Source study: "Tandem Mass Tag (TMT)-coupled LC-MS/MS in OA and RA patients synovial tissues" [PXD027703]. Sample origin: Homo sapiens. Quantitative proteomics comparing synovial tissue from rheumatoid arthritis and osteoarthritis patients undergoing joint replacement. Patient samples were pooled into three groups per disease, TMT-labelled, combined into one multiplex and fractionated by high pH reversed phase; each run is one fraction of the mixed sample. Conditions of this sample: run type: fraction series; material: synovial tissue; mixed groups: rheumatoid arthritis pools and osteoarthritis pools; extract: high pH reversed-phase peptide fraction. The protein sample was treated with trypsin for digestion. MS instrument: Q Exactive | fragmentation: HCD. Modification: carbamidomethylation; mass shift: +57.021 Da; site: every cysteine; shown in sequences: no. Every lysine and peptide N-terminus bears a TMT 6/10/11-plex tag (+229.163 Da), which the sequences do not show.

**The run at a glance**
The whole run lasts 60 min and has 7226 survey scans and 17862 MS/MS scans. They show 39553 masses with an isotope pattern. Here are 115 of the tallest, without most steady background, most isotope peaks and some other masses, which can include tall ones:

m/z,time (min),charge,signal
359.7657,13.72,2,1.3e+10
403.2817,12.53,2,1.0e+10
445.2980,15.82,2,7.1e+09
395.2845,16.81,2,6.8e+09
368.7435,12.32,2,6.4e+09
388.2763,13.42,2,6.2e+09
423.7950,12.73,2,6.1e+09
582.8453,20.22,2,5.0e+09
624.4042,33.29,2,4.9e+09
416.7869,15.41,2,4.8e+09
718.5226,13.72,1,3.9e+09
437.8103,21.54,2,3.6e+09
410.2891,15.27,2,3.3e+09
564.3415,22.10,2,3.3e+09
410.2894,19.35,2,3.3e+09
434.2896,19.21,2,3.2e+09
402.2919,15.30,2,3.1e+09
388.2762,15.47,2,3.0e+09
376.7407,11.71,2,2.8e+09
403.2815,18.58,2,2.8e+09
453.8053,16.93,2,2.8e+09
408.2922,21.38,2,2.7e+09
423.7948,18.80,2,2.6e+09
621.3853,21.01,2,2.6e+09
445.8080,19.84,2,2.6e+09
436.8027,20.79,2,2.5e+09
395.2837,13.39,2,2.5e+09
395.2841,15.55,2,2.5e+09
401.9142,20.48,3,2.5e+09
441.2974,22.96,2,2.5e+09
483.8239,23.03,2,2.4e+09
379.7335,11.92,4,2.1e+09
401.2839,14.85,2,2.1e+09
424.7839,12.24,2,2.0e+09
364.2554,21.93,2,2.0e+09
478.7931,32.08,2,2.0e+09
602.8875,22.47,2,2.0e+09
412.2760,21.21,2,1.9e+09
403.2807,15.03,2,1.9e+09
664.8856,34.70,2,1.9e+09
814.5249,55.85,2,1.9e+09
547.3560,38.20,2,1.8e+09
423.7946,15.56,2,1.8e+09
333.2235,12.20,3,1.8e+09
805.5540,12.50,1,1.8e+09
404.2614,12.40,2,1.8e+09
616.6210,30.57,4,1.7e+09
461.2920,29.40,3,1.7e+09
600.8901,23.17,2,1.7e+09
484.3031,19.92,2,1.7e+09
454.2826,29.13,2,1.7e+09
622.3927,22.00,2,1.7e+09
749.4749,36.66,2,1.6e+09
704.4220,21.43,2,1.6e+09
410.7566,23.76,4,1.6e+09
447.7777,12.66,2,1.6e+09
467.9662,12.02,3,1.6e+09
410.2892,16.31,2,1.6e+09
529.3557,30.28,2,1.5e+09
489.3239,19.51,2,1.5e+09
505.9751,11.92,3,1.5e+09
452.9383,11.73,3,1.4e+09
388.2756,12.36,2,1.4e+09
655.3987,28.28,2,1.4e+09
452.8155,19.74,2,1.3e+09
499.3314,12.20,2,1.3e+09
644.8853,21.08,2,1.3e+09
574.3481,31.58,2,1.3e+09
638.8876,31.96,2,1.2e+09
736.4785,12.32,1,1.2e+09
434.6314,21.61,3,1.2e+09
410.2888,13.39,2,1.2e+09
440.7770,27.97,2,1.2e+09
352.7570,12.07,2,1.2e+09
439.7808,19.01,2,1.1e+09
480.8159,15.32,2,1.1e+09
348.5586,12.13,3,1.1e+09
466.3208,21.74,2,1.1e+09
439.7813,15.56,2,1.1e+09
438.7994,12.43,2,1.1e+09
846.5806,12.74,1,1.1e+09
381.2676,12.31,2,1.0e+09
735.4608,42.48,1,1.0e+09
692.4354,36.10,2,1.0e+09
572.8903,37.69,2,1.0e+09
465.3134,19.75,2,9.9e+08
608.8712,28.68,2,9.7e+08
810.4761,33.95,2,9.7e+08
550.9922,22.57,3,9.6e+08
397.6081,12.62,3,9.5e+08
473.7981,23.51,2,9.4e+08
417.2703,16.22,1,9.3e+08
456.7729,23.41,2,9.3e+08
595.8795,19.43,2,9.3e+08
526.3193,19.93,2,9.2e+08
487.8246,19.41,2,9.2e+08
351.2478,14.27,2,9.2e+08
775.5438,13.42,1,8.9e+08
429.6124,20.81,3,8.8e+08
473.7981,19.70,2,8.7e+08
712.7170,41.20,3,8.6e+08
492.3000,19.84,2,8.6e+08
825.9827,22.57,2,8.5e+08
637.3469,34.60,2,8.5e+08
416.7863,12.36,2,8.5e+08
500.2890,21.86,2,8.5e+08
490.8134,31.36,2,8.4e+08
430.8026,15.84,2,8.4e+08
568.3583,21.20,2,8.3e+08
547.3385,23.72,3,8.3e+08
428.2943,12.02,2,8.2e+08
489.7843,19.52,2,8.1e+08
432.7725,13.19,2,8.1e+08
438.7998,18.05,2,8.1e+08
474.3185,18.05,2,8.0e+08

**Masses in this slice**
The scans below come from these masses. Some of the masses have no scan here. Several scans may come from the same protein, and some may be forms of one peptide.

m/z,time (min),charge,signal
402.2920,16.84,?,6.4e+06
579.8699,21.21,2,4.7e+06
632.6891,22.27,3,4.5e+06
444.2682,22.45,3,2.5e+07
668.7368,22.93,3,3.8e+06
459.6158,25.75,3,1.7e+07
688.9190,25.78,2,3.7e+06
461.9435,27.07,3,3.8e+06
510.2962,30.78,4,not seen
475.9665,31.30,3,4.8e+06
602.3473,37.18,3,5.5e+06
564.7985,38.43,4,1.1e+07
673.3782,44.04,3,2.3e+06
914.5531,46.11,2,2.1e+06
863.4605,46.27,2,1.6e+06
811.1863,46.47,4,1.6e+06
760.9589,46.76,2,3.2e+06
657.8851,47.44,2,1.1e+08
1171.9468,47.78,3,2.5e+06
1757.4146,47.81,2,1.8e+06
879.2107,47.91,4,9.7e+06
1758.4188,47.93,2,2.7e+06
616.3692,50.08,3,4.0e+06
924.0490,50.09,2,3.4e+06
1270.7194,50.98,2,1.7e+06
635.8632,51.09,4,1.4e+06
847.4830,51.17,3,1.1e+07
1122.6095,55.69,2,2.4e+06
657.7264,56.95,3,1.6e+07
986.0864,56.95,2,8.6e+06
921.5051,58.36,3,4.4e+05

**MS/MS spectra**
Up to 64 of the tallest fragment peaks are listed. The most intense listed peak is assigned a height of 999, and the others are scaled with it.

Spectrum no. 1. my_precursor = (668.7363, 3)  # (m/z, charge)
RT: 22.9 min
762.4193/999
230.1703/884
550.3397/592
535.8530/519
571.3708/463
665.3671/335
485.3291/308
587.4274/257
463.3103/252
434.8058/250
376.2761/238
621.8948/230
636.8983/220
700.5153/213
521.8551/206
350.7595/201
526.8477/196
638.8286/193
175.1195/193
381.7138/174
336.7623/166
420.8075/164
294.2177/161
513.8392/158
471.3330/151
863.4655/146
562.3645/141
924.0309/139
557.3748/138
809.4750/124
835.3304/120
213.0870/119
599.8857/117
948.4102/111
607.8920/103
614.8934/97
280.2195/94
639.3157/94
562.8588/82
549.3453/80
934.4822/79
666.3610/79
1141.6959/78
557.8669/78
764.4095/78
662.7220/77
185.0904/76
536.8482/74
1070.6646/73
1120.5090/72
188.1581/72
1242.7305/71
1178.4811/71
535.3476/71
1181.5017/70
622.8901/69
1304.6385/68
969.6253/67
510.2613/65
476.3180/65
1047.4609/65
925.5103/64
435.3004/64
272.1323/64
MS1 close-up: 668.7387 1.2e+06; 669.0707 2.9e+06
What each peak is: y1 +K 376.2761 | y2 +S 463.3103 | y3 +S 550.3397 | y4 +D 665.3671 | y5 +P 762.4193 | y5++ 381.7138 | y6 +T 863.4655 | b1 +K 587.4274 | b1++ 294.2177 | b2 +L 700.5153 | b2++ 350.7595 | b4++ +PA 434.8058 | b5++ +T 485.3291 | b6++ +T 535.8530 | b7++ +A 571.3708 | b8++ +T 621.8948 | b6-H2O++ 526.8477 | b7-H2O++ 562.3645 | b7-NH3++ 562.8588 | int(PD-CO) 185.0904 | int(PD) 213.0870 | cleaved tag 230.1703
What it could be:
1. KLPATTATPDSSK [99%]
Source protein: SH3 domain-containing kinase-binding protein 1 (SH3KBP1, Q96B97)

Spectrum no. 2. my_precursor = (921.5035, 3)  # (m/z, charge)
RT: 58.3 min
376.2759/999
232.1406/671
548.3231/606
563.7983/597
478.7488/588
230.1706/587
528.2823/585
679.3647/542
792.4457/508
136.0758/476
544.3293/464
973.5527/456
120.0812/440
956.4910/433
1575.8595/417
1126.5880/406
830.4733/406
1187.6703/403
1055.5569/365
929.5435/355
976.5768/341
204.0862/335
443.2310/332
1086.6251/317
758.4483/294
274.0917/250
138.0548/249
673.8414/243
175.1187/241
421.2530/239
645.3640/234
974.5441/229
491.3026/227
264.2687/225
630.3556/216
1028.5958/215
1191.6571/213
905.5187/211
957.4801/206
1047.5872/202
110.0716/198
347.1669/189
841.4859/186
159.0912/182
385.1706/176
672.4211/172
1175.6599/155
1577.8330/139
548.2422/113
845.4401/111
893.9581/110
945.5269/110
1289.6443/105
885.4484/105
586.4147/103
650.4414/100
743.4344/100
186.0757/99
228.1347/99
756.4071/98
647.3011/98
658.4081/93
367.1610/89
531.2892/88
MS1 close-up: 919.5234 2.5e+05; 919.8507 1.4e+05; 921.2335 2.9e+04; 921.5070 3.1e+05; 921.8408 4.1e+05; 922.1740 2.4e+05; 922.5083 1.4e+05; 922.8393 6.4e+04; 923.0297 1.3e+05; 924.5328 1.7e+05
What each peak is: y1 +K 376.2759 | y2 +D 491.3026 | y3 +G 548.3231 | y4 +M 679.3647 | y5 +L 792.4457 | y6 +I 905.5187 | y7 +A 976.5768 | y9 +QA 1175.6599 | b3 +SIN 544.3293 | b5 +PD 756.4071 | b6 +E 885.4484 | b7 +A 956.4910 | b8 +V 1055.5569 | b9 +A 1126.5880 | b10 +Y 1289.6443 | y3-NH3 531.2892 | immonium Y 136.0758 | cleaved tag 230.1706
What it could be:
1. SINPDEAVAYGAAVQAAILMGDK [99%]
Source protein: Heat shock 70 kDa protein 1A (HSPA1A, P0DMV8) (or a close relative)

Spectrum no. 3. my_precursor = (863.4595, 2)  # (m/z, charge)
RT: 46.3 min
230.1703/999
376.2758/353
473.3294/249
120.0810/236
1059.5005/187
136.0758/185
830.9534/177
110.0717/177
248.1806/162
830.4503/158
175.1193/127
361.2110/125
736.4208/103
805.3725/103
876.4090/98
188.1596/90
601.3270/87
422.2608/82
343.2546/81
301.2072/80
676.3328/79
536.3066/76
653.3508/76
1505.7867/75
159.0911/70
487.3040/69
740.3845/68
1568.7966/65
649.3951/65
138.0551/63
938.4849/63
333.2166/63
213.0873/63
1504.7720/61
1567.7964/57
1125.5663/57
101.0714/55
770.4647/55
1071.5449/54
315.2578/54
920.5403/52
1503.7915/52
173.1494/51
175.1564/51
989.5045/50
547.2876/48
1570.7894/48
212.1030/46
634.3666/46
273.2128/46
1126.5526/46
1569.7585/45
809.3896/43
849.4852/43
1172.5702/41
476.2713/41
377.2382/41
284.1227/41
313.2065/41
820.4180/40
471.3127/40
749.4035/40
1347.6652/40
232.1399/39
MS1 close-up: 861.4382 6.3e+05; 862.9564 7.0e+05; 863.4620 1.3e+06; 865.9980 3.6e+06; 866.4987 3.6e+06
What each peak is: y1 +K 376.2758 | y2 +C 536.3066 | y3 +L 649.3951 | y4 +S 736.4208 | y6 +AI 920.5403 | b1 +M 361.2110 | b2 +W 547.2876 | b3 +E 676.3328 | b4 +E 805.3725 | b5 +A 876.4090 | b6 +I 989.5045 | y9-NH3 1347.6652 | a1 333.2166 | immonium W 159.0911 | cleaved tag 230.1703
What it could be:
1. MWEEAISLCK isolated at M+1 [99%]
Source protein: Dedicator of cytokinesis protein 2 (DOCK2, Q92608)

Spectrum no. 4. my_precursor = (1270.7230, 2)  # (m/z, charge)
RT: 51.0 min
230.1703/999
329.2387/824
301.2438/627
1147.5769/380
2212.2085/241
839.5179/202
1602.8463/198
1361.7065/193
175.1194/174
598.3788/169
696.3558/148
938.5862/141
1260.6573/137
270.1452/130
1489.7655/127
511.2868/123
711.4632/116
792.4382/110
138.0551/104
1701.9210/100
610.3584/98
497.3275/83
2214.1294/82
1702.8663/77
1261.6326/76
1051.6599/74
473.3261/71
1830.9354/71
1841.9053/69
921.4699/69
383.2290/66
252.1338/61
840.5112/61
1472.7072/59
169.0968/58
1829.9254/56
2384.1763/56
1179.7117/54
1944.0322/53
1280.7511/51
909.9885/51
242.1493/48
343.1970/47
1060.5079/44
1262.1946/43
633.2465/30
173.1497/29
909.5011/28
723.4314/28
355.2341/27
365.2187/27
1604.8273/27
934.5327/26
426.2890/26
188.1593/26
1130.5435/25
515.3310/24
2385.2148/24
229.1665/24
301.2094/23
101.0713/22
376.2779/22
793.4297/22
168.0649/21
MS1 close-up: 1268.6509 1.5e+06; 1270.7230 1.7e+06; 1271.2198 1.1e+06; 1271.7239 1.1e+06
What each peak is: y1 +R 175.1194 | y4 +QVL 515.3310 | y6 +NY 792.4382 | y7 +E 921.4699 | y9 +PE 1147.5769 | y10 +L 1260.6573 | y11 +T 1361.7065 | y12 +Q 1489.7655 | y13 +L 1602.8463 | y14 +V 1701.9210 | y19 2212.2085 | b1 +V 329.2387 | b2 +P 426.2890 | b3 +A 497.3275 | b4 +T 598.3788 | b5 +L 711.4632 | b6 +Q 839.5179 | b7 +V 938.5862 | b8 +L 1051.6599 | y9-NH3 1130.5435 | a1 301.2438 | prec-NH3++ 1262.1946 | int(PA) 169.0968 | int(LQ) 242.1493 | int(PAT-H2O) 252.1338 | int(PAT) 270.1452 | int(TLQ) 343.1970 | int(PATL) 383.2290 | int(PATLQ) 511.2868 | int(PATLQV) 610.3584 | immonium Q 101.0713 | cleaved tag 230.1703
What it could be:
1. VPATLQVLQTLPEENYQVLR [99%]
Source protein: Rho GTPase-activating protein 1 (ARHGAP1, Q07960)

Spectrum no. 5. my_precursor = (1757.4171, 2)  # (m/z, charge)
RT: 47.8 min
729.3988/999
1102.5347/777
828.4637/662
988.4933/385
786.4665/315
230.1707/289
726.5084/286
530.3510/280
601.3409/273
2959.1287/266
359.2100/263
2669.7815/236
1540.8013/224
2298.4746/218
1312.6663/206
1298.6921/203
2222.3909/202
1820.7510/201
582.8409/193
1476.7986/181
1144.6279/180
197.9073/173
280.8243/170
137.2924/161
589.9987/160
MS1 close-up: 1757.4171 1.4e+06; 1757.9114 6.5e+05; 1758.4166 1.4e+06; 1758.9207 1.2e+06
What each peak is: y3 +GPK 530.3510 | y6 +GAQ 786.4665 | y10 1144.6279 | y12 +PG 1298.6921 | y16 1540.8013 | b1 +E 359.2100 | b3 +LE 601.3409 | b4 +Q 729.3988 | b5 +V 828.4637 | b6 +C 988.4933 | b7 +N 1102.5347 | b9 +PI 1312.6663 | cleaved tag 230.1707
What it could be:
1. ELEQVCNPIISGLYQGAGGPGPGGFGAQGPK [90%]
Source protein: Heat shock 70 kDa protein 1A (HSPA1A, P0DMV8)

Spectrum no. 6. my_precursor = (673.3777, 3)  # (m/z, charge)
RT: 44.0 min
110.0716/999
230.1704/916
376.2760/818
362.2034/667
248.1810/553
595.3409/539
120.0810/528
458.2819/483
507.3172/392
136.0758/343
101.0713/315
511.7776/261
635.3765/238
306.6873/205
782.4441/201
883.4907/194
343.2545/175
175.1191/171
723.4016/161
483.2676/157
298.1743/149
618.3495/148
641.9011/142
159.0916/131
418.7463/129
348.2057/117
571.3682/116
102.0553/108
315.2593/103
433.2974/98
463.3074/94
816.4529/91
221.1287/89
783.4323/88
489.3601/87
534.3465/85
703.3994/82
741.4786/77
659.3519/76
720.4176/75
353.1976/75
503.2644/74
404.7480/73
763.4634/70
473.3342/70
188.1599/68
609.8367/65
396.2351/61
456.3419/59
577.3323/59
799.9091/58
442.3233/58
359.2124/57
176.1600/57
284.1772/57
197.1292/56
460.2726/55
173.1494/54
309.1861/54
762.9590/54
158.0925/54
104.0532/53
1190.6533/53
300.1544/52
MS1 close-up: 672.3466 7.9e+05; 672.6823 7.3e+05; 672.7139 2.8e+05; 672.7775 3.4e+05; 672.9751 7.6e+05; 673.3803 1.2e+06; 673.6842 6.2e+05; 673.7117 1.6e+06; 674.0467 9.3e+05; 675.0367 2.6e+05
What each peak is: y1 +K 376.2760 | y2 +M 507.3172 | y3 +Q 635.3765 | y4 +F 782.4441 | y5 +T 883.4907 | b1 +L 343.2545 | b2 +N[Deamidated] 458.2819 | b3 +H 595.3409 | b3++ 298.1743 | b4 +Q 723.4016 | b4++ 362.2034 | b5++ +L 418.7463 | b6++ +E 483.2676 | b7++ +G 511.7776 | y3-NH3 618.3495 | b3-H2O 577.3323 | b4-H2O++ 353.1976 | b7-NH3++ 503.2644 | b9-H2O++ 609.8367 | a1 315.2593 | int(LEG) 300.1544 | immonium Q 101.0713 | immonium E 102.0553 | immonium M 104.0532 | immonium H 110.0716 | immonium F 120.0810 | cleaved tag 230.1704
What it could be:
1. LN[Deamidated]HQLEGLTFQMK [99%]
Source protein: Apolipoprotein A-IV (APOA4, P06727)

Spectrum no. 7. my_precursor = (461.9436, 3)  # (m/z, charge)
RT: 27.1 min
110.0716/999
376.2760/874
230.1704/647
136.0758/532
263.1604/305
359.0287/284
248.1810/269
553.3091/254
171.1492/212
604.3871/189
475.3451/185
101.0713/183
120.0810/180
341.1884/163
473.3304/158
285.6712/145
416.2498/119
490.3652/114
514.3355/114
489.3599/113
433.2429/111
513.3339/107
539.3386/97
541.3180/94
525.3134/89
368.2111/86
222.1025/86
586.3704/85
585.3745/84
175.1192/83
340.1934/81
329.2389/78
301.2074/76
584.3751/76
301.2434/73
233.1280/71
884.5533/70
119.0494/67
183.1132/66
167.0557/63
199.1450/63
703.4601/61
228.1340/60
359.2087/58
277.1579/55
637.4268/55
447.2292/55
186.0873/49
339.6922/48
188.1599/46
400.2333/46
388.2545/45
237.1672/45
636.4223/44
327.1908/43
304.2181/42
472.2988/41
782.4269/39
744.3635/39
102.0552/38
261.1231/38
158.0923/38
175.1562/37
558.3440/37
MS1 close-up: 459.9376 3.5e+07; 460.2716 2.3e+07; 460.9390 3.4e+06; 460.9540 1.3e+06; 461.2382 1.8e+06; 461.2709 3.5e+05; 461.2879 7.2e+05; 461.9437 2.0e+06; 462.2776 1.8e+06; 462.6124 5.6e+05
What each peak is: y1 +K 376.2760 | y2 +V 475.3451 | y3 +E 604.3871 | y4 +V 703.4601 | b1 +W 416.2498 | b2 +H 553.3091 | b2++ 277.1579 | b3++ +Q 341.1884 | a1 388.2545 | a2 525.3134 | immonium Q 101.0713 | immonium E 102.0552 | immonium H 110.0716 | cleaved tag 230.1704
What it could be:
1. WHQVEVK [99%]
Source protein: Sex hormone-binding globulin (SHBG, P04278)

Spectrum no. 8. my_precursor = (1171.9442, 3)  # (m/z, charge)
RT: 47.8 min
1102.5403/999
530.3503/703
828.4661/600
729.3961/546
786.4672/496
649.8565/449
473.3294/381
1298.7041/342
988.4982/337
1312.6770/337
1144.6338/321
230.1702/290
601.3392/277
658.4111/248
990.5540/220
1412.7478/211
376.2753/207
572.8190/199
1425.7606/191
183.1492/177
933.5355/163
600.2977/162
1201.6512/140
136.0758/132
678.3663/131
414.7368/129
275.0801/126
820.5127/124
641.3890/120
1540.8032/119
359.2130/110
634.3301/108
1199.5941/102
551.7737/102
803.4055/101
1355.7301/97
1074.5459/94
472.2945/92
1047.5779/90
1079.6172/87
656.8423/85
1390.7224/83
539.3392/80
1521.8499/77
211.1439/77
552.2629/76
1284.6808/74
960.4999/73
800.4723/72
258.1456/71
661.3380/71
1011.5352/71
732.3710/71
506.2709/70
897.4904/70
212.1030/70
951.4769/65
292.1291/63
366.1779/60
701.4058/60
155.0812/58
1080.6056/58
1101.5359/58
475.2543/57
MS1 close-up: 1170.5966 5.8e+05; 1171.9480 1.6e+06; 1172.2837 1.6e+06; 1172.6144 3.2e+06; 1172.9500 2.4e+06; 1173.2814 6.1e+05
Same neutral mass as scan 5, at another charge and at about the same time. Shared peaks include scan 5's b6, b7, b9, y3, y6, y10, y12 and y16.
What each peak is: y1 +K 376.2753 | y2 +P 473.3294 | y3 +G 530.3503 | y4 +Q 658.4111 | y6 +GA 786.4672 | y7 +F 933.5355 | y8 +G 990.5540 | y9 +G 1047.5779 | y10 +P 1144.6338 | y10++ 572.8190 | y11 +G 1201.6512 | y12 +P 1298.7041 | y12++ 649.8565 | y13 +G 1355.7301 | y13++ 678.3663 | y14 +G 1412.7478 | y16 +GA 1540.8032 | b1 +E 359.2130 | b2 +L 472.2945 | b3 +E 601.3392 | b4 +Q 729.3961 | b5 +V 828.4661 | b6 +C 988.4982 | b7 +N 1102.5403 | b8 +P 1199.5941 | b9 +I 1312.6770 | b10 +I 1425.7606 | a4 701.4058 | a5 800.4723 | a6 960.4999 | a7 1074.5459 | a9 1284.6808 | int(GP) 155.0812 | int(PI-CO) 183.1492 | int(PI) 211.1439 | int(NP) 212.1030 | int(ISG) 258.1456 | int(CN) 275.0801 | int(YQ) 292.1291 | int(PGPGG) 366.1779 | immonium Y 136.0758 | cleaved tag 230.1702
What it could be:
1. ELEQVCNPIISGLYQGAGGPGPGGFGAQGPK [99%]
Source protein: Heat shock 70 kDa protein 1A (HSPA1A, P0DMV8)

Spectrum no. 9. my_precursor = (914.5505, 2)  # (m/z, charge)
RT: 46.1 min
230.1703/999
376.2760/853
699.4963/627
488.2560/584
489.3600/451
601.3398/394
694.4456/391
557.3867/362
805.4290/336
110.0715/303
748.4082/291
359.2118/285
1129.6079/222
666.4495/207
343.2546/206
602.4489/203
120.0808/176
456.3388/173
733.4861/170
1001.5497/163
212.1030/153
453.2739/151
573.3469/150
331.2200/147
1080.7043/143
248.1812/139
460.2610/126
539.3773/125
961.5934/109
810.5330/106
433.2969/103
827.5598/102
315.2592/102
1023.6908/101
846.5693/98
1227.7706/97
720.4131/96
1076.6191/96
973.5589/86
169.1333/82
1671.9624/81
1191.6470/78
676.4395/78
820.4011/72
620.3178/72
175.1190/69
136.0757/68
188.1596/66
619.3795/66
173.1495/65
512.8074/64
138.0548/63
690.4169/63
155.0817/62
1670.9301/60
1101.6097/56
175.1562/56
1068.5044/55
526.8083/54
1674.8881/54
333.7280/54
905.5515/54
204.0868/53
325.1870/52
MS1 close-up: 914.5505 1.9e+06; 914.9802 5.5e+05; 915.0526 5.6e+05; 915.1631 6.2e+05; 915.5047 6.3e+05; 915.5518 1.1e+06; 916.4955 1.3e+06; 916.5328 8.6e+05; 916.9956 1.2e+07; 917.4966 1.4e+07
What each peak is: y1 +K 376.2760 | y2 +L 489.3600 | y3 +I 602.4489 | y4 +P 699.4963 | y5 +Q 827.5598 | y8 +GPV 1080.7043 | y9 +F 1227.7706 | b1 +E 359.2118 | b2 +E 488.2560 | b3 +I 601.3398 | b4 +F 748.4082 | b5 +G 805.4290 | b7 +PV 1001.5497 | b8 +Q 1129.6079 | y5-NH3 810.5330 | a1 331.2200 | a2 460.2610 | a3 573.3469 | a4 720.4131 | a7 973.5589 | a8 1101.6097 | prec-H2O++ 905.5515 | int(GP) 155.0817 | int(PVQ) 325.1870 | immonium F 120.0808 | cleaved tag 230.1703
What it could be:
1. EEIFGPVQPILK [99%]
Source protein: Retinaldehyde dehydrogenase 3 (ALDH1A3, P47895)

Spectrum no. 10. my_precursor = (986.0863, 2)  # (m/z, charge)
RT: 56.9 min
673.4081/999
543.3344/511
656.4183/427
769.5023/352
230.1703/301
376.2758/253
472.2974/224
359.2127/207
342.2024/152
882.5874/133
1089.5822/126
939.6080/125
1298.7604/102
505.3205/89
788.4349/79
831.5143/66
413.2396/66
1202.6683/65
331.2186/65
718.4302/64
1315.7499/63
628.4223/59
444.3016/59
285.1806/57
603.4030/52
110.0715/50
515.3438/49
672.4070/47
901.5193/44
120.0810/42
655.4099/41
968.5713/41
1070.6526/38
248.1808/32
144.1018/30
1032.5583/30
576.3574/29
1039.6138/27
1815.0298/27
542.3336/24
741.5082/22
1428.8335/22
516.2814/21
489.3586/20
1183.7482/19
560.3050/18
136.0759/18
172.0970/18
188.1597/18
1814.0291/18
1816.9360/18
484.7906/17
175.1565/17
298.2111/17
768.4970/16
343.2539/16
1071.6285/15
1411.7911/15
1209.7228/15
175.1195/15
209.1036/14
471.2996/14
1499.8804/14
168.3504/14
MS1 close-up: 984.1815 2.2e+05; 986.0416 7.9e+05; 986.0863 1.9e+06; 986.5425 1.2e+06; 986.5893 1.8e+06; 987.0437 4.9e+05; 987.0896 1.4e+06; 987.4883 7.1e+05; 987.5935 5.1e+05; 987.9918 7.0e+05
What each peak is: y1 +K 376.2758 | y2 +E 505.3205 | y3 +A 576.3574 | y4 +P 673.4081 | y5 +D 788.4349 | y6 +L 901.5193 | y7 +M 1032.5583 | y8 +G 1089.5822 | y9 +L 1202.6683 | y10 +L 1315.7499 | y11 +I 1428.8335 | y12 +A 1499.8804 | b1 +E 359.2127 | b2 +L 472.2974 | b3 +A 543.3344 | b4 +I 656.4183 | b5 +L 769.5023 | b6 +L 882.5874 | b7 +G 939.6080 | b8 +M 1070.6526 | b10 +LD 1298.7604 | a1 331.2186 | a2 444.3016 | a3 515.3438 | a4 628.4223 | a5 741.5082 | int(LAI) 298.2111 | cleaved tag 230.1703
What it could be:
1. ELAILLGMLDPAEK [99%]
Source protein: Peroxiredoxin-6 (PRDX6, P30041)

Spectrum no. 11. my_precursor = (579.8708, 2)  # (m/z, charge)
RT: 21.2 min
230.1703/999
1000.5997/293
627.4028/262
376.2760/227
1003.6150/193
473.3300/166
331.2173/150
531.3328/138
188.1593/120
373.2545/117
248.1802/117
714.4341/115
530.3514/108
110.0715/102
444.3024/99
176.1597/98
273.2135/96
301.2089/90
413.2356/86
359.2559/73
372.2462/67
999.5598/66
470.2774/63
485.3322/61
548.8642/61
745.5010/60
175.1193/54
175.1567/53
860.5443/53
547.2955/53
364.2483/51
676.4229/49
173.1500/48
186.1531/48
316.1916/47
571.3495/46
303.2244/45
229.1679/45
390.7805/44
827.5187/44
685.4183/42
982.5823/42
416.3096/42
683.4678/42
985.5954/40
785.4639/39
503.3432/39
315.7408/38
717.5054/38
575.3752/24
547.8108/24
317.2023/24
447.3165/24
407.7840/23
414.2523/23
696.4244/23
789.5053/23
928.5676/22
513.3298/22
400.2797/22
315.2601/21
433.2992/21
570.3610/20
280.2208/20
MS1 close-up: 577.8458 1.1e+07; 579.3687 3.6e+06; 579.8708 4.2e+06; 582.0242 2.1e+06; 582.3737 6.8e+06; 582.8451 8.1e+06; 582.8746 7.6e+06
What each peak is: y1 +K 376.2760 | y2 +P 473.3300 | y3 +G 530.3514 | y4 +P 627.4028 | y5 +S 714.4341 | y6 +L 827.5187 | b1 +T 331.2173 | b2 +L 444.3024 | b3 +S 531.3328 | y5-H2O 696.4244 | b3-H2O 513.3298 | a1 303.2244 | a2 416.3096 | a3 503.3432 | prec-H2O++ 570.3610 | cleaved tag 230.1703
What it could be:
1. TLSPGPK isolated at M+1 [50%]
2. TISPGPK isolated at M+1 [50%]
These differ only by I and L, which have the same mass.
Source protein: Obscurin (OBSCN, Q5VST9) (or a close relative)

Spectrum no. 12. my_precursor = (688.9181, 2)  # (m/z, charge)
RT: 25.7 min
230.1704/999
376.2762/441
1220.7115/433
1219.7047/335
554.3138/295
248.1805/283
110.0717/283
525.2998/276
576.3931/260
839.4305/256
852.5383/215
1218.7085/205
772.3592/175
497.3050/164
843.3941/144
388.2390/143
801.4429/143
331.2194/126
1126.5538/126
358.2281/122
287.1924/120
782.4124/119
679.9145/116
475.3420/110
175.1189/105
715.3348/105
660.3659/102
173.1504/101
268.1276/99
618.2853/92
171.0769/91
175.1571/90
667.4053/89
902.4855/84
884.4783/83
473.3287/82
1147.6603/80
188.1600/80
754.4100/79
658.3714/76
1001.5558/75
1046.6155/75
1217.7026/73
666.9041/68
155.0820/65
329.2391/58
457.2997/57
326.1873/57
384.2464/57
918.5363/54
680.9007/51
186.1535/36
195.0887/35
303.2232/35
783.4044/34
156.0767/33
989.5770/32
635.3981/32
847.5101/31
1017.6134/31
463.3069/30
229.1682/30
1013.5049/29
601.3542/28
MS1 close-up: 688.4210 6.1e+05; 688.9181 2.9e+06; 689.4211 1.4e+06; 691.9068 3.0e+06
What each peak is: y1 +K 376.2762 | y2 +V 475.3420 | y3 +T 576.3931 | y5 +YL 852.5383 | y7 +GH 1046.6155 | b1 +T 331.2194 | b2 +G 388.2390 | b3 +H 525.2998 | b5 +YL 801.4429 | b6 +T 902.4855 | b7 +V 1001.5558 | b6-H2O 884.4783 | a1 303.2232 | a3 497.3050 | prec-H2O++ 679.9145 | immonium H 110.0717 | cleaved tag 230.1704
What it could be:
1. TGHYLTVK [99%]
Source protein: ATP-dependent RNA helicase DHX15 (DHX15, O43143)

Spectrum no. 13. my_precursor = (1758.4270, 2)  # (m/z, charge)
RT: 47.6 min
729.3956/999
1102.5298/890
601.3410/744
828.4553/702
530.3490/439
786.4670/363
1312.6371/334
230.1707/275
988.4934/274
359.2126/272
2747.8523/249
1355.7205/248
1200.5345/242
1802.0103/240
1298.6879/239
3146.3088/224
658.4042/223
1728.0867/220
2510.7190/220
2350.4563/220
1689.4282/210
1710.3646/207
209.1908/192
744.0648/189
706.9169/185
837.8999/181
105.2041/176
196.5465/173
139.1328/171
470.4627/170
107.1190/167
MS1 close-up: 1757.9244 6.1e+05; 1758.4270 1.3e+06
What each peak is: y3 +GPK 530.3490 | y4 +Q 658.4042 | y6 +GA 786.4670 | y12 1298.6879 | y13 +G 1355.7205 | b1 +E 359.2126 | b3 +LE 601.3410 | b4 +Q 729.3956 | b5 +V 828.4553 | b6 +C 988.4934 | b7 +N 1102.5298 | cleaved tag 230.1707
What it could be:
1. ELEQVCNPIISGLYQGAGGPGPGGFGAQGPK isolated at M+2 [90%]
Source protein: Heat shock 70 kDa protein 1A (HSPA1A, P0DMV8)

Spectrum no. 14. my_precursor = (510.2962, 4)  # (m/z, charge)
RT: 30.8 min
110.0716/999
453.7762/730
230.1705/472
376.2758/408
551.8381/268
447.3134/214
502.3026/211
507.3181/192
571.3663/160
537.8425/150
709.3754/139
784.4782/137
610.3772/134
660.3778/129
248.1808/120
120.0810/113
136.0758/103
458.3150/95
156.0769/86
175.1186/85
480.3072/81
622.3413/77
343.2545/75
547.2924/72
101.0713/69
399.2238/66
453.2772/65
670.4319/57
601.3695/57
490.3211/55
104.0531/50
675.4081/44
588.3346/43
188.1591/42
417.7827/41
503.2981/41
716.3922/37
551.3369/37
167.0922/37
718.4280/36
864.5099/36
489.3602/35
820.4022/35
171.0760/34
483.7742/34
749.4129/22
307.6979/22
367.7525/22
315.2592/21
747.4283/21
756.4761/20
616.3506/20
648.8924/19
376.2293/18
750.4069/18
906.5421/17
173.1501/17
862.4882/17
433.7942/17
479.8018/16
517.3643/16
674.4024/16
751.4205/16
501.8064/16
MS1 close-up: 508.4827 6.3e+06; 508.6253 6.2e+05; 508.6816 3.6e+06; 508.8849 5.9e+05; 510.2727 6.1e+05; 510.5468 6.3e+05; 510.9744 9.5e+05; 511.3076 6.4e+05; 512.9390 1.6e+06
What each peak is: y1 +K 376.2758 | y2 +M 507.3181 | y3 +D 622.3413 | y4 +S 709.3754 | b2++ +KF 367.7525 | b4 +GD 906.5421 | b4++ 453.7762 | b5++ +P 502.3026 | b6++ +V 551.8381 | b7++ +V 601.3695 | y5-NH3 820.4022 | immonium Q 101.0713 | immonium M 104.0531 | immonium F 120.0810 | cleaved tag 230.1705
What it could be:
1. KFGDPVVQSDMK [99%]
Source protein: Heat shock 70 kDa protein 1A (HSPA1A, P0DMV8)
Another precursor seems to contribute: LIDVNHYAK, charge 3, m/z 510.97; its peaks: y2 447.3134 | b3 571.3663 | y3 610.3772 | b4 670.4319 | b5 784.4782

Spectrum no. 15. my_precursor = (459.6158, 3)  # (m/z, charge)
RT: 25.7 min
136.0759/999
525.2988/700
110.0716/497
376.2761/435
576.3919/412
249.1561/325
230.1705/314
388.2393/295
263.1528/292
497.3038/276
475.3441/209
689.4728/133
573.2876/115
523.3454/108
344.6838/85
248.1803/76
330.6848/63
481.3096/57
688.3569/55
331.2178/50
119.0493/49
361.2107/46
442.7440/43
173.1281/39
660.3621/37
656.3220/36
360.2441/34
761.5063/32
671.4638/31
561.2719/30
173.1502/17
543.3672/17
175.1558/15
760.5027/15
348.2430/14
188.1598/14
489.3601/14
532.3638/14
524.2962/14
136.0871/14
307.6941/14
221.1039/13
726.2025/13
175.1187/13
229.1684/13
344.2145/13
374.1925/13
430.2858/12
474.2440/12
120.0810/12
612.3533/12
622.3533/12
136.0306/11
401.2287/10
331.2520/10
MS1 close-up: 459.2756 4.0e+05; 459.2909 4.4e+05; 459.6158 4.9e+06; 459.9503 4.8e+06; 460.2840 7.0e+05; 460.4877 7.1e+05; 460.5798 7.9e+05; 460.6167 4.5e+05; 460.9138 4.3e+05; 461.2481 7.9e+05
The same neutral mass as scan 12, in a different charge state and at about the same time. Shared peaks include that scan's b1, b2, b3, y1, y2 and y3.
What each peak is: y1 +K 376.2761 | y2 +V 475.3441 | y3 +T 576.3919 | y4 +L 689.4728 | b1 +T 331.2178 | b2 +G 388.2393 | b3 +H 525.2988 | b3++ 263.1528 | b4 +Y 688.3569 | b4++ 344.6838 | b5++ +L 401.2287 | y4-H2O 671.4638 | b6-H2O++ 442.7440 | a2 360.2441 | a3 497.3038 | a4 660.3621 | immonium H 110.0716 | immonium Y 136.0759 | cleaved tag 230.1705
What it could be:
1. TGHYLTVK [99%]
Source protein: ATP-dependent RNA helicase DHX15 (DHX15, O43143)

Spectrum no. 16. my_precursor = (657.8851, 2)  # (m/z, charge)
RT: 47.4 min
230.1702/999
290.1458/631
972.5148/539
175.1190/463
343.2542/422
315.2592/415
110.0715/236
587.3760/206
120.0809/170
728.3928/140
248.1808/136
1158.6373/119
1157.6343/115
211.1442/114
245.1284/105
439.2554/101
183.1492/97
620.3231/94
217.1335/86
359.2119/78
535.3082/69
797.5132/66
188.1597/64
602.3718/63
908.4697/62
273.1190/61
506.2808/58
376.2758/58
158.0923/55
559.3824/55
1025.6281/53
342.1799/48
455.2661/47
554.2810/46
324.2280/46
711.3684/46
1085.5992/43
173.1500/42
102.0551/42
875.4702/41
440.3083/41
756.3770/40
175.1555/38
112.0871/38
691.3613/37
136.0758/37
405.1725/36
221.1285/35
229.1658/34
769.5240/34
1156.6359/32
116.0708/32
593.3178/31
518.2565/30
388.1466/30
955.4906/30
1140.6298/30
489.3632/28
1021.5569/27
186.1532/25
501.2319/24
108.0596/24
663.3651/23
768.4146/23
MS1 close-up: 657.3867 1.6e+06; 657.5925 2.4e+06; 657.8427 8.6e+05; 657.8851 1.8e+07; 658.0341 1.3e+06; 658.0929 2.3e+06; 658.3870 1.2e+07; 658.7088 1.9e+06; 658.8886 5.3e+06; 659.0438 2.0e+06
What each peak is: y1 +R 175.1190 | y2 +D 290.1458 | y3 +D 405.1725 | y4 +I 518.2565 | y6 +PI 728.3928 | y7 +F 875.4702 | y8 +P 972.5148 | b1 +L 343.2542 | b2 +P 440.3083 | b3 +F 587.3760 | b5 +PI 797.5132 | b7 +ID 1025.6281 | y1-NH3 158.0923 | y2-NH3 273.1190 | y3-NH3 388.1466 | y4-NH3 501.2319 | y6-NH3 711.3684 | y8-NH3 955.4906 | a1 315.2592 | a3 559.3824 | int(PI-CO) 183.1492 | int(PI) 211.1442 | int(PF-CO) 217.1335 | int(PF) 245.1284 | int(PII) 324.2280 | int(PFP) 342.1799 | int(PIID) 439.2554 | int(PFPI) 455.2661 | int(PIIDD) 554.2810 | immonium R-NH3 112.0871 | immonium F 120.0809 | cleaved tag 230.1702
What it could be:
1. LPFPIIDDR [99%]
Source protein: Peroxiredoxin-6 (PRDX6, P30041)

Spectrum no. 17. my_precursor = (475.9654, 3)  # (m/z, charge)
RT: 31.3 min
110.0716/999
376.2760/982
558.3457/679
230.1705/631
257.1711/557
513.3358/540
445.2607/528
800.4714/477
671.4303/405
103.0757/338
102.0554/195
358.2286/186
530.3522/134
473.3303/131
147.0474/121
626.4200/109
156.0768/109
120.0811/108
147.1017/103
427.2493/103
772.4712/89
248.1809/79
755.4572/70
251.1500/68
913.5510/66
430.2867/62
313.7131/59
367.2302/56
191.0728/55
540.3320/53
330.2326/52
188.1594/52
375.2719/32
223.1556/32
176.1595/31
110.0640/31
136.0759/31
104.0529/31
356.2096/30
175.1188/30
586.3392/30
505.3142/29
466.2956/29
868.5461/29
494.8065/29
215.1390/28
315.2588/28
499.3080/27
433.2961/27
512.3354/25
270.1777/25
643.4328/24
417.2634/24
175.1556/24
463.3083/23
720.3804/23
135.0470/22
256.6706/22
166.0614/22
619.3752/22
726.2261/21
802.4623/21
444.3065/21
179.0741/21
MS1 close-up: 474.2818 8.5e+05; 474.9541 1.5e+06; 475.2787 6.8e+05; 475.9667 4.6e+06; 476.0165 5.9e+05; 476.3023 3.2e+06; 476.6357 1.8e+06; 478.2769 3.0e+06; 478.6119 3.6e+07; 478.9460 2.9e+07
What each peak is: y1 +K 376.2760 | y2 +H 513.3358 | y2++ 257.1711 | y3 +L 626.4200 | y3++ 313.7131 | y4 +E 755.4572 | y5 +L 868.5461 | b1 +Q 358.2286 | b2 +S 445.2607 | b3 +L 558.3457 | b4 +L 671.4303 | b5 +E 800.4714 | b6 +L 913.5510 | b2-H2O 427.2493 | b3-H2O 540.3320 | a1 330.2326 | a2 417.2634 | a3 530.3522 | a4 643.4328 | int(LH-CO) 223.1556 | int(LH) 251.1500 | immonium E 102.0554 | immonium H 110.0716 | cleaved tag 230.1705
What it could be:
1. QSLLELHK [99%]
Source protein: Ferritin heavy chain (FTH1, P02794)

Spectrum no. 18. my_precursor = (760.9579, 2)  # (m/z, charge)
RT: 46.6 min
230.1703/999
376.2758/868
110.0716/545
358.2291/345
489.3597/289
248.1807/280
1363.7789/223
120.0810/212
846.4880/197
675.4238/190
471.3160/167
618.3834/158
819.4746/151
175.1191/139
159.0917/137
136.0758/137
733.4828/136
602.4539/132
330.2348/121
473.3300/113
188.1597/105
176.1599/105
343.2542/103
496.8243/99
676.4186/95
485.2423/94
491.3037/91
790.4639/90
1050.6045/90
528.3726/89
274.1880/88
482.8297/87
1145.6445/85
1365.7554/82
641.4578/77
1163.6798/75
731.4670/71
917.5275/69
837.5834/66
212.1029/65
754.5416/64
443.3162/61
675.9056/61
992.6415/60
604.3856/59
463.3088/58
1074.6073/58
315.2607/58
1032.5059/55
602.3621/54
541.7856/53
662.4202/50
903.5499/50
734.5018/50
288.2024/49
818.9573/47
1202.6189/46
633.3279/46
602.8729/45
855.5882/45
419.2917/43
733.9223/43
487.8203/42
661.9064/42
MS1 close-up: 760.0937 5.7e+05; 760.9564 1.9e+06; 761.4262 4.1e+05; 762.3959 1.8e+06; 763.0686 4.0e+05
What each peak is: y1 +K 376.2758 | y2 +D 491.3037 | y3 +L 604.3856 | y4 +A 675.4238 | y5 +D 790.4639 | y6 +L 903.5499 | y7 +F 1050.6045 | y8 +I 1163.6798 | b1 +Q 358.2291 | b2 +I 471.3160 | b3 +F 618.3834 | b4 +L 731.4670 | b5 +D 846.4880 | b6 +A 917.5275 | b8 +LD 1145.6445 | a1 330.2348 | a2 443.3162 | immonium F 120.0810 | cleaved tag 230.1703
What it could be:
1. QIFLDALDK [99%]
Source protein: Carbonic anhydrase 3 (CA3, P07451)

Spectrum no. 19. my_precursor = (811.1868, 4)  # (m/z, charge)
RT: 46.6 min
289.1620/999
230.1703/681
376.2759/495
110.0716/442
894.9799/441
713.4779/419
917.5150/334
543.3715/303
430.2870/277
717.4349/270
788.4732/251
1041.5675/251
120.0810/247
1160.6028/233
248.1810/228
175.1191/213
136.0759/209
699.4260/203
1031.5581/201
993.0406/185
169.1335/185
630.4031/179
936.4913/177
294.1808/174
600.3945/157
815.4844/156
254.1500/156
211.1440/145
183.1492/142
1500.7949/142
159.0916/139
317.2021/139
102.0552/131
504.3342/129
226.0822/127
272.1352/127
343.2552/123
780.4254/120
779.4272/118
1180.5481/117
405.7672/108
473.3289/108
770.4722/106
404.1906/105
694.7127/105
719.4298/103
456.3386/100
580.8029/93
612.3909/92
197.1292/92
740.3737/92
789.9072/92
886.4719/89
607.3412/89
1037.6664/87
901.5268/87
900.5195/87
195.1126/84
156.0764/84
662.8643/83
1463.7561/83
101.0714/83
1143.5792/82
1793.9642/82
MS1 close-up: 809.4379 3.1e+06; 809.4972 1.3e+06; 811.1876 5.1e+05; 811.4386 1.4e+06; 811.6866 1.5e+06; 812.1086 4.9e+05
What each peak is: y1 +R 175.1191 | y2 +N 289.1620 | y3 +N[Deamidated] 404.1906 | y8 936.4913 | y12++ 740.3737 | y13++ +V 789.9072 | y15++ +PL 894.9799 | y17++ +PV 993.0406 | y18++ +P 1041.5675 | y18+++ 694.7127 | b1 +S 317.2021 | b2 +L 430.2870 | b3 +L 543.3715 | b4 +S 630.4031 | b5 +S 717.4349 | b6 +A 788.4732 | b7 +E 917.5150 | b8 +N 1031.5581 | b9 +E 1160.6028 | y2-NH3 272.1352 | y15-NH3++ 886.4719 | b4-H2O 612.3909 | b5-H2O 699.4260 | b9-NH3 1143.5792 | int(PV-CO) 169.1335 | int(PL-CO) 183.1492 | int(PP) 195.1126 | int(PV) 197.1292 | int(PL) 211.1440 | int(PPV) 294.1808 | immonium Q 101.0714 | immonium E 102.0552 | immonium W 159.0916 | cleaved tag 230.1703
What it could be:
1. SLLSSAENEPPVPLVSNWRPPQPIN[Deamidated]NR [99%]
Source protein: Carbonic anhydrase 3 (CA3, P07451)

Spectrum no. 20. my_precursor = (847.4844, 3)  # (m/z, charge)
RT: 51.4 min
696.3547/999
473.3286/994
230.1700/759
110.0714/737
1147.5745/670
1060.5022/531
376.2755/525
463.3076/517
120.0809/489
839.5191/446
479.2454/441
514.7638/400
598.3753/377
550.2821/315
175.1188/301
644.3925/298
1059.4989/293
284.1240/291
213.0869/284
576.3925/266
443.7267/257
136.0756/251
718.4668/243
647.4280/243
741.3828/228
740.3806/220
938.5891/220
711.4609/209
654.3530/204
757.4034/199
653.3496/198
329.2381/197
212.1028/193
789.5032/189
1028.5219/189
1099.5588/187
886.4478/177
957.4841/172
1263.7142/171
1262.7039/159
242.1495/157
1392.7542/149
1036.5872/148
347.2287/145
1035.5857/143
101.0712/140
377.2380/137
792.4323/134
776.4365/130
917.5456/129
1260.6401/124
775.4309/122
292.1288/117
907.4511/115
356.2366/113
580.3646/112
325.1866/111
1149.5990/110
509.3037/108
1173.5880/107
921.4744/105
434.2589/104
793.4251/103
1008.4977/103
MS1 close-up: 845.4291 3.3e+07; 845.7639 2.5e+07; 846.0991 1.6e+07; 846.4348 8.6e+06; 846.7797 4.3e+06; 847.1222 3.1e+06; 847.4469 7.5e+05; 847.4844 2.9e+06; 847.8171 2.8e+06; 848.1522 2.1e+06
Same neutral mass as scan 4, at another charge and at about the same time. The peaks in common include scan 4's b4, b5, b6, b7, y1, y6, y7 and y9.
What each peak is: y1 +R 175.1188 | y6 792.4323 | y7 +E 921.4744 | y9 +PE 1147.5745 | b1 +V 329.2381 | b4 +PAT 598.3753 | b5 +L 711.4609 | b6 +Q 839.5191 | b7 +V 938.5891 | b4-H2O 580.3646 | immonium Q 101.0712 | immonium Y 136.0756 | cleaved tag 230.1700
What it could be:
1. VPATLQVLQTLPEENYQVLR [99%]
Source protein: Rho GTPase-activating protein 1 (ARHGAP1, Q07960)

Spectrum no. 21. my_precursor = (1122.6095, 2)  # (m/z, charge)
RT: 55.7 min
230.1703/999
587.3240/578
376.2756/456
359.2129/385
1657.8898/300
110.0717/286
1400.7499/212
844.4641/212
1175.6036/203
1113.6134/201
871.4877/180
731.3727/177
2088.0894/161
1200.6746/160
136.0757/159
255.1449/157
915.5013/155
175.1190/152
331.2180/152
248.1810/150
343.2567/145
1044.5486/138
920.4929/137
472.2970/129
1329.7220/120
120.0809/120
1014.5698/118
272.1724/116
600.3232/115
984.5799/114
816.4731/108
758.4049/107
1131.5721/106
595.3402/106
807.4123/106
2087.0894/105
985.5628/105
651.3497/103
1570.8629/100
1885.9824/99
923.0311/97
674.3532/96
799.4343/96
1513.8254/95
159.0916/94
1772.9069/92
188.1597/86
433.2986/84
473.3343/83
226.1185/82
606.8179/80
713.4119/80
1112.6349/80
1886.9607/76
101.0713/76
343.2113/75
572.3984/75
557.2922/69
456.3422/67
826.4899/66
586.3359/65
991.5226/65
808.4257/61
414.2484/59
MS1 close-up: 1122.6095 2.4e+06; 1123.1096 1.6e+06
What each peak is: y1 +R 175.1190 | y2 +P 272.1724 | y3 +A 343.2113 | y4 +A 414.2484 | y5 +W 600.3232 | y6 +I 713.4119 | y7 +L 826.4899 | y9 +ST 1014.5698 | y11 +SV 1200.6746 | y12 +E 1329.7220 | y13 +A 1400.7499 | y14 +L 1513.8254 | y15 +G 1570.8629 | y16 +S 1657.8898 | y17 +D 1772.9069 | y18 +L 1885.9824 | b1 +E 359.2129 | b2 +L 472.2970 | b3 +D 587.3240 | b4 +S 674.3532 | b5 +G 731.3727 | b6 +L 844.4641 | b7 +A 915.5013 | b8 +E 1044.5486 | b9 +S 1131.5721 | y2-NH3 255.1449 | a1 331.2180 | prec-H2O++ 1113.6134 | immonium W 159.0916 | cleaved tag 230.1703
What it could be:
1. ELDSGLAESVSTLIWAAPR [99%]
Source protein: IST1 homolog (IST1, P53990)

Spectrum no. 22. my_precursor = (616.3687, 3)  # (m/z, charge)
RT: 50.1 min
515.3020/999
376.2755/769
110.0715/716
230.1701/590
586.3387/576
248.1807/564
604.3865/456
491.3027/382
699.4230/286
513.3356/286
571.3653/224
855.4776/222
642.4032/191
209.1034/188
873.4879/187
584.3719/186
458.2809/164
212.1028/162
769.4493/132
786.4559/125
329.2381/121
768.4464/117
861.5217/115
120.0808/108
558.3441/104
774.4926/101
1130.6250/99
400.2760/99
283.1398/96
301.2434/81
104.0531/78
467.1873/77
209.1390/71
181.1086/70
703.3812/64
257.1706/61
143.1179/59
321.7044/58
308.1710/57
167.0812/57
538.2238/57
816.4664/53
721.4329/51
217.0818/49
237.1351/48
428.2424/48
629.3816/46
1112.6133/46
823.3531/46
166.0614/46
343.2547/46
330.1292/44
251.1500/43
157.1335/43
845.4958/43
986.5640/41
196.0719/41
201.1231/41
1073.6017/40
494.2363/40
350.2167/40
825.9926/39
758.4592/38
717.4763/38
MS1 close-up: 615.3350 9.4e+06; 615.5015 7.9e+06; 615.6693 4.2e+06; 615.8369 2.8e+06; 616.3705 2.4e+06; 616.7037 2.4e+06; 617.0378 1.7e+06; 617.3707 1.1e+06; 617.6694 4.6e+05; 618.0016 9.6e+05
What each peak is: y1 +K 376.2755 | y2 +D 491.3027 | y3 +L 604.3865 | y4 +I 717.4763 | y5 +G 774.4926 | y6 +S 861.5217 | b1 +I 343.2547 | b2 +D 458.2809 | b3 +L 571.3653 | b4 +A 642.4032 | b5 +G 699.4230 | b6 +S 786.4559 | b7 +S 873.4879 | b8 +L 986.5640 | b9 +S 1073.6017 | b10 +G 1130.6250 | b6-H2O 768.4464 | b7-H2O 855.4776 | b10-H2O 1112.6133 | a6 758.4592 | a7 845.4958 | cleaved tag 230.1701
What it could be:
1. IDLAGSSLSGILDK [99%]
Source protein: SH3 domain-containing kinase-binding protein 1 (SH3KBP1, Q96B97)

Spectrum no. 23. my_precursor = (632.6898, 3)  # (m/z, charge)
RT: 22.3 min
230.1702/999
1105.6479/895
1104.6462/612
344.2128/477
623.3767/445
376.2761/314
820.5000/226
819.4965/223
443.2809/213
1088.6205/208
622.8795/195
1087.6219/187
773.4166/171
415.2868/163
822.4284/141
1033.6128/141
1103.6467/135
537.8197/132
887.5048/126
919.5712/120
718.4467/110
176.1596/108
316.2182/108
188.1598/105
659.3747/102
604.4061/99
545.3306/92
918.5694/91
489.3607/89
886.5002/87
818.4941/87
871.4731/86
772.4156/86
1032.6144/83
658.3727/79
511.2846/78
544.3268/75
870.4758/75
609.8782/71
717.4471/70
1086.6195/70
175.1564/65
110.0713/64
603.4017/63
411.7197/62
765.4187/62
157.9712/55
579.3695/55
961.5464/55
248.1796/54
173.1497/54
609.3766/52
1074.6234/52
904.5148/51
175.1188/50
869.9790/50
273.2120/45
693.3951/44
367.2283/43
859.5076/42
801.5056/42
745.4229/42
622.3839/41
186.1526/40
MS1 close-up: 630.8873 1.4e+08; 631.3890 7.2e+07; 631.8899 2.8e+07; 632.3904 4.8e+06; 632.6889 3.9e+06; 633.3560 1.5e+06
What each peak is: y1 +R 175.1188 | y5 801.5056 | y6 +C 961.5464 | y7 +I 1074.6234 | y7++ 537.8197 | y10++ +PVD 693.3951 | y12++ +GS 765.4187 | b1 +H 367.2283 | b3 +GS 511.2846 | b6 +PVD 822.4284 | b6++ 411.7197 | immonium H 110.0713 | cleaved tag 230.1702
What it could be:
1. HGSPVDICTAKPR [75%]
Source protein: Antithrombin-III (SERPINC1, P01008), if the peptide is right

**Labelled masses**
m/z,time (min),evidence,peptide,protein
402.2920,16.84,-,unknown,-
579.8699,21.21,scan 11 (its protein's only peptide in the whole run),TLSPGPK isolated at M+1 (I or L uncertain),OBSCN (or a close relative) (rests on one peptide)
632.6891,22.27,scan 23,HGSPVDICTAKPR (uncertain),"SERPINC1, if the peptide is right"
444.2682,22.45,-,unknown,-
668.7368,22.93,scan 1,KLPATTATPDSSK,SH3KBP1
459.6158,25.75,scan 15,TGHYLTVK,DHX15
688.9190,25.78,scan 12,TGHYLTVK,DHX15
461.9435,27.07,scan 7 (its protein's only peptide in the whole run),WHQVEVK,SHBG (rests on one peptide)
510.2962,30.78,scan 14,KFGDPVVQSDMK,HSPA1A
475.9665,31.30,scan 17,QSLLELHK,FTH1
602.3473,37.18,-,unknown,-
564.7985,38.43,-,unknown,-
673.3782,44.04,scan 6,LN[Deamidated]HQLEGLTFQMK,APOA4
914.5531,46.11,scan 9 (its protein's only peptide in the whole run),EEIFGPVQPILK,ALDH1A3 (rests on one peptide)
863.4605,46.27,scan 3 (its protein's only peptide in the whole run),MWEEAISLCK isolated at M+1,DOCK2 (rests on one peptide)
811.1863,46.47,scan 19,SLLSSAENEPPVPLVSNWRPPQPIN[Deamidated]NR,CA3
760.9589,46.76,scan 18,QIFLDALDK,CA3
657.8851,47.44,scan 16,LPFPIIDDR,PRDX6
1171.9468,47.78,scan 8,ELEQVCNPIISGLYQGAGGPGPGGFGAQGPK,HSPA1A
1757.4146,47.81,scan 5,ELEQVCNPIISGLYQGAGGPGPGGFGAQGPK,HSPA1A
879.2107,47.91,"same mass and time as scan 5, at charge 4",ELEQVCNPIISGLYQGAGGPGPGGFGAQGPK,HSPA1A
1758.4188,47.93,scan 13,ELEQVCNPIISGLYQGAGGPGPGGFGAQGPK isolated at M+2,HSPA1A
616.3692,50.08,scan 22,IDLAGSSLSGILDK,SH3KBP1
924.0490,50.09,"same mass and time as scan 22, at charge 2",IDLAGSSLSGILDK,SH3KBP1
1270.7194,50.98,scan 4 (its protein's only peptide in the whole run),VPATLQVLQTLPEENYQVLR,ARHGAP1 (rests on one peptide)
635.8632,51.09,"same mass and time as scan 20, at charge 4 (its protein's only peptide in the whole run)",VPATLQVLQTLPEENYQVLR,ARHGAP1 (rests on one peptide)
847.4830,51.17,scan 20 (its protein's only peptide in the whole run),VPATLQVLQTLPEENYQVLR,ARHGAP1 (rests on one peptide)
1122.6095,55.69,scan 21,ELDSGLAESVSTLIWAAPR,IST1
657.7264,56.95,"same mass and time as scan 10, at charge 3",ELAILLGMLDPAEK,PRDX6
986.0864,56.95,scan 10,ELAILLGMLDPAEK,PRDX6
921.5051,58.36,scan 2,SINPDEAVAYGAAVQAAILMGDK,HSPA1A (or a close relative)

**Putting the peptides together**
- Scans 1 and 22: 2 peptides of SH3 domain-containing kinase-binding protein 1 (SH3KBP1, Q96B97). These scans cover residues 247-259 and 439-452 of its 665 residues.
- Scans 2, 5, 8, 13 and 14: 3 peptides of Heat shock 70 kDa protein 1A (HSPA1A, P0DMV8). These scans cover residues 77-88, 362-384 and 598-628 of its 641 residues. 1 of the peptides could also come from a close relative.
- Scans 10 and 16: 2 peptides of Peroxiredoxin-6 (PRDX6, P30041). These scans cover residues 98-106 and 109-122 of its 224 residues.
- Scans 18 and 19: 2 peptides of Carbonic anhydrase 3 (CA3, P07451). These scans cover residues 157-165 and 227-253 of its 260 residues.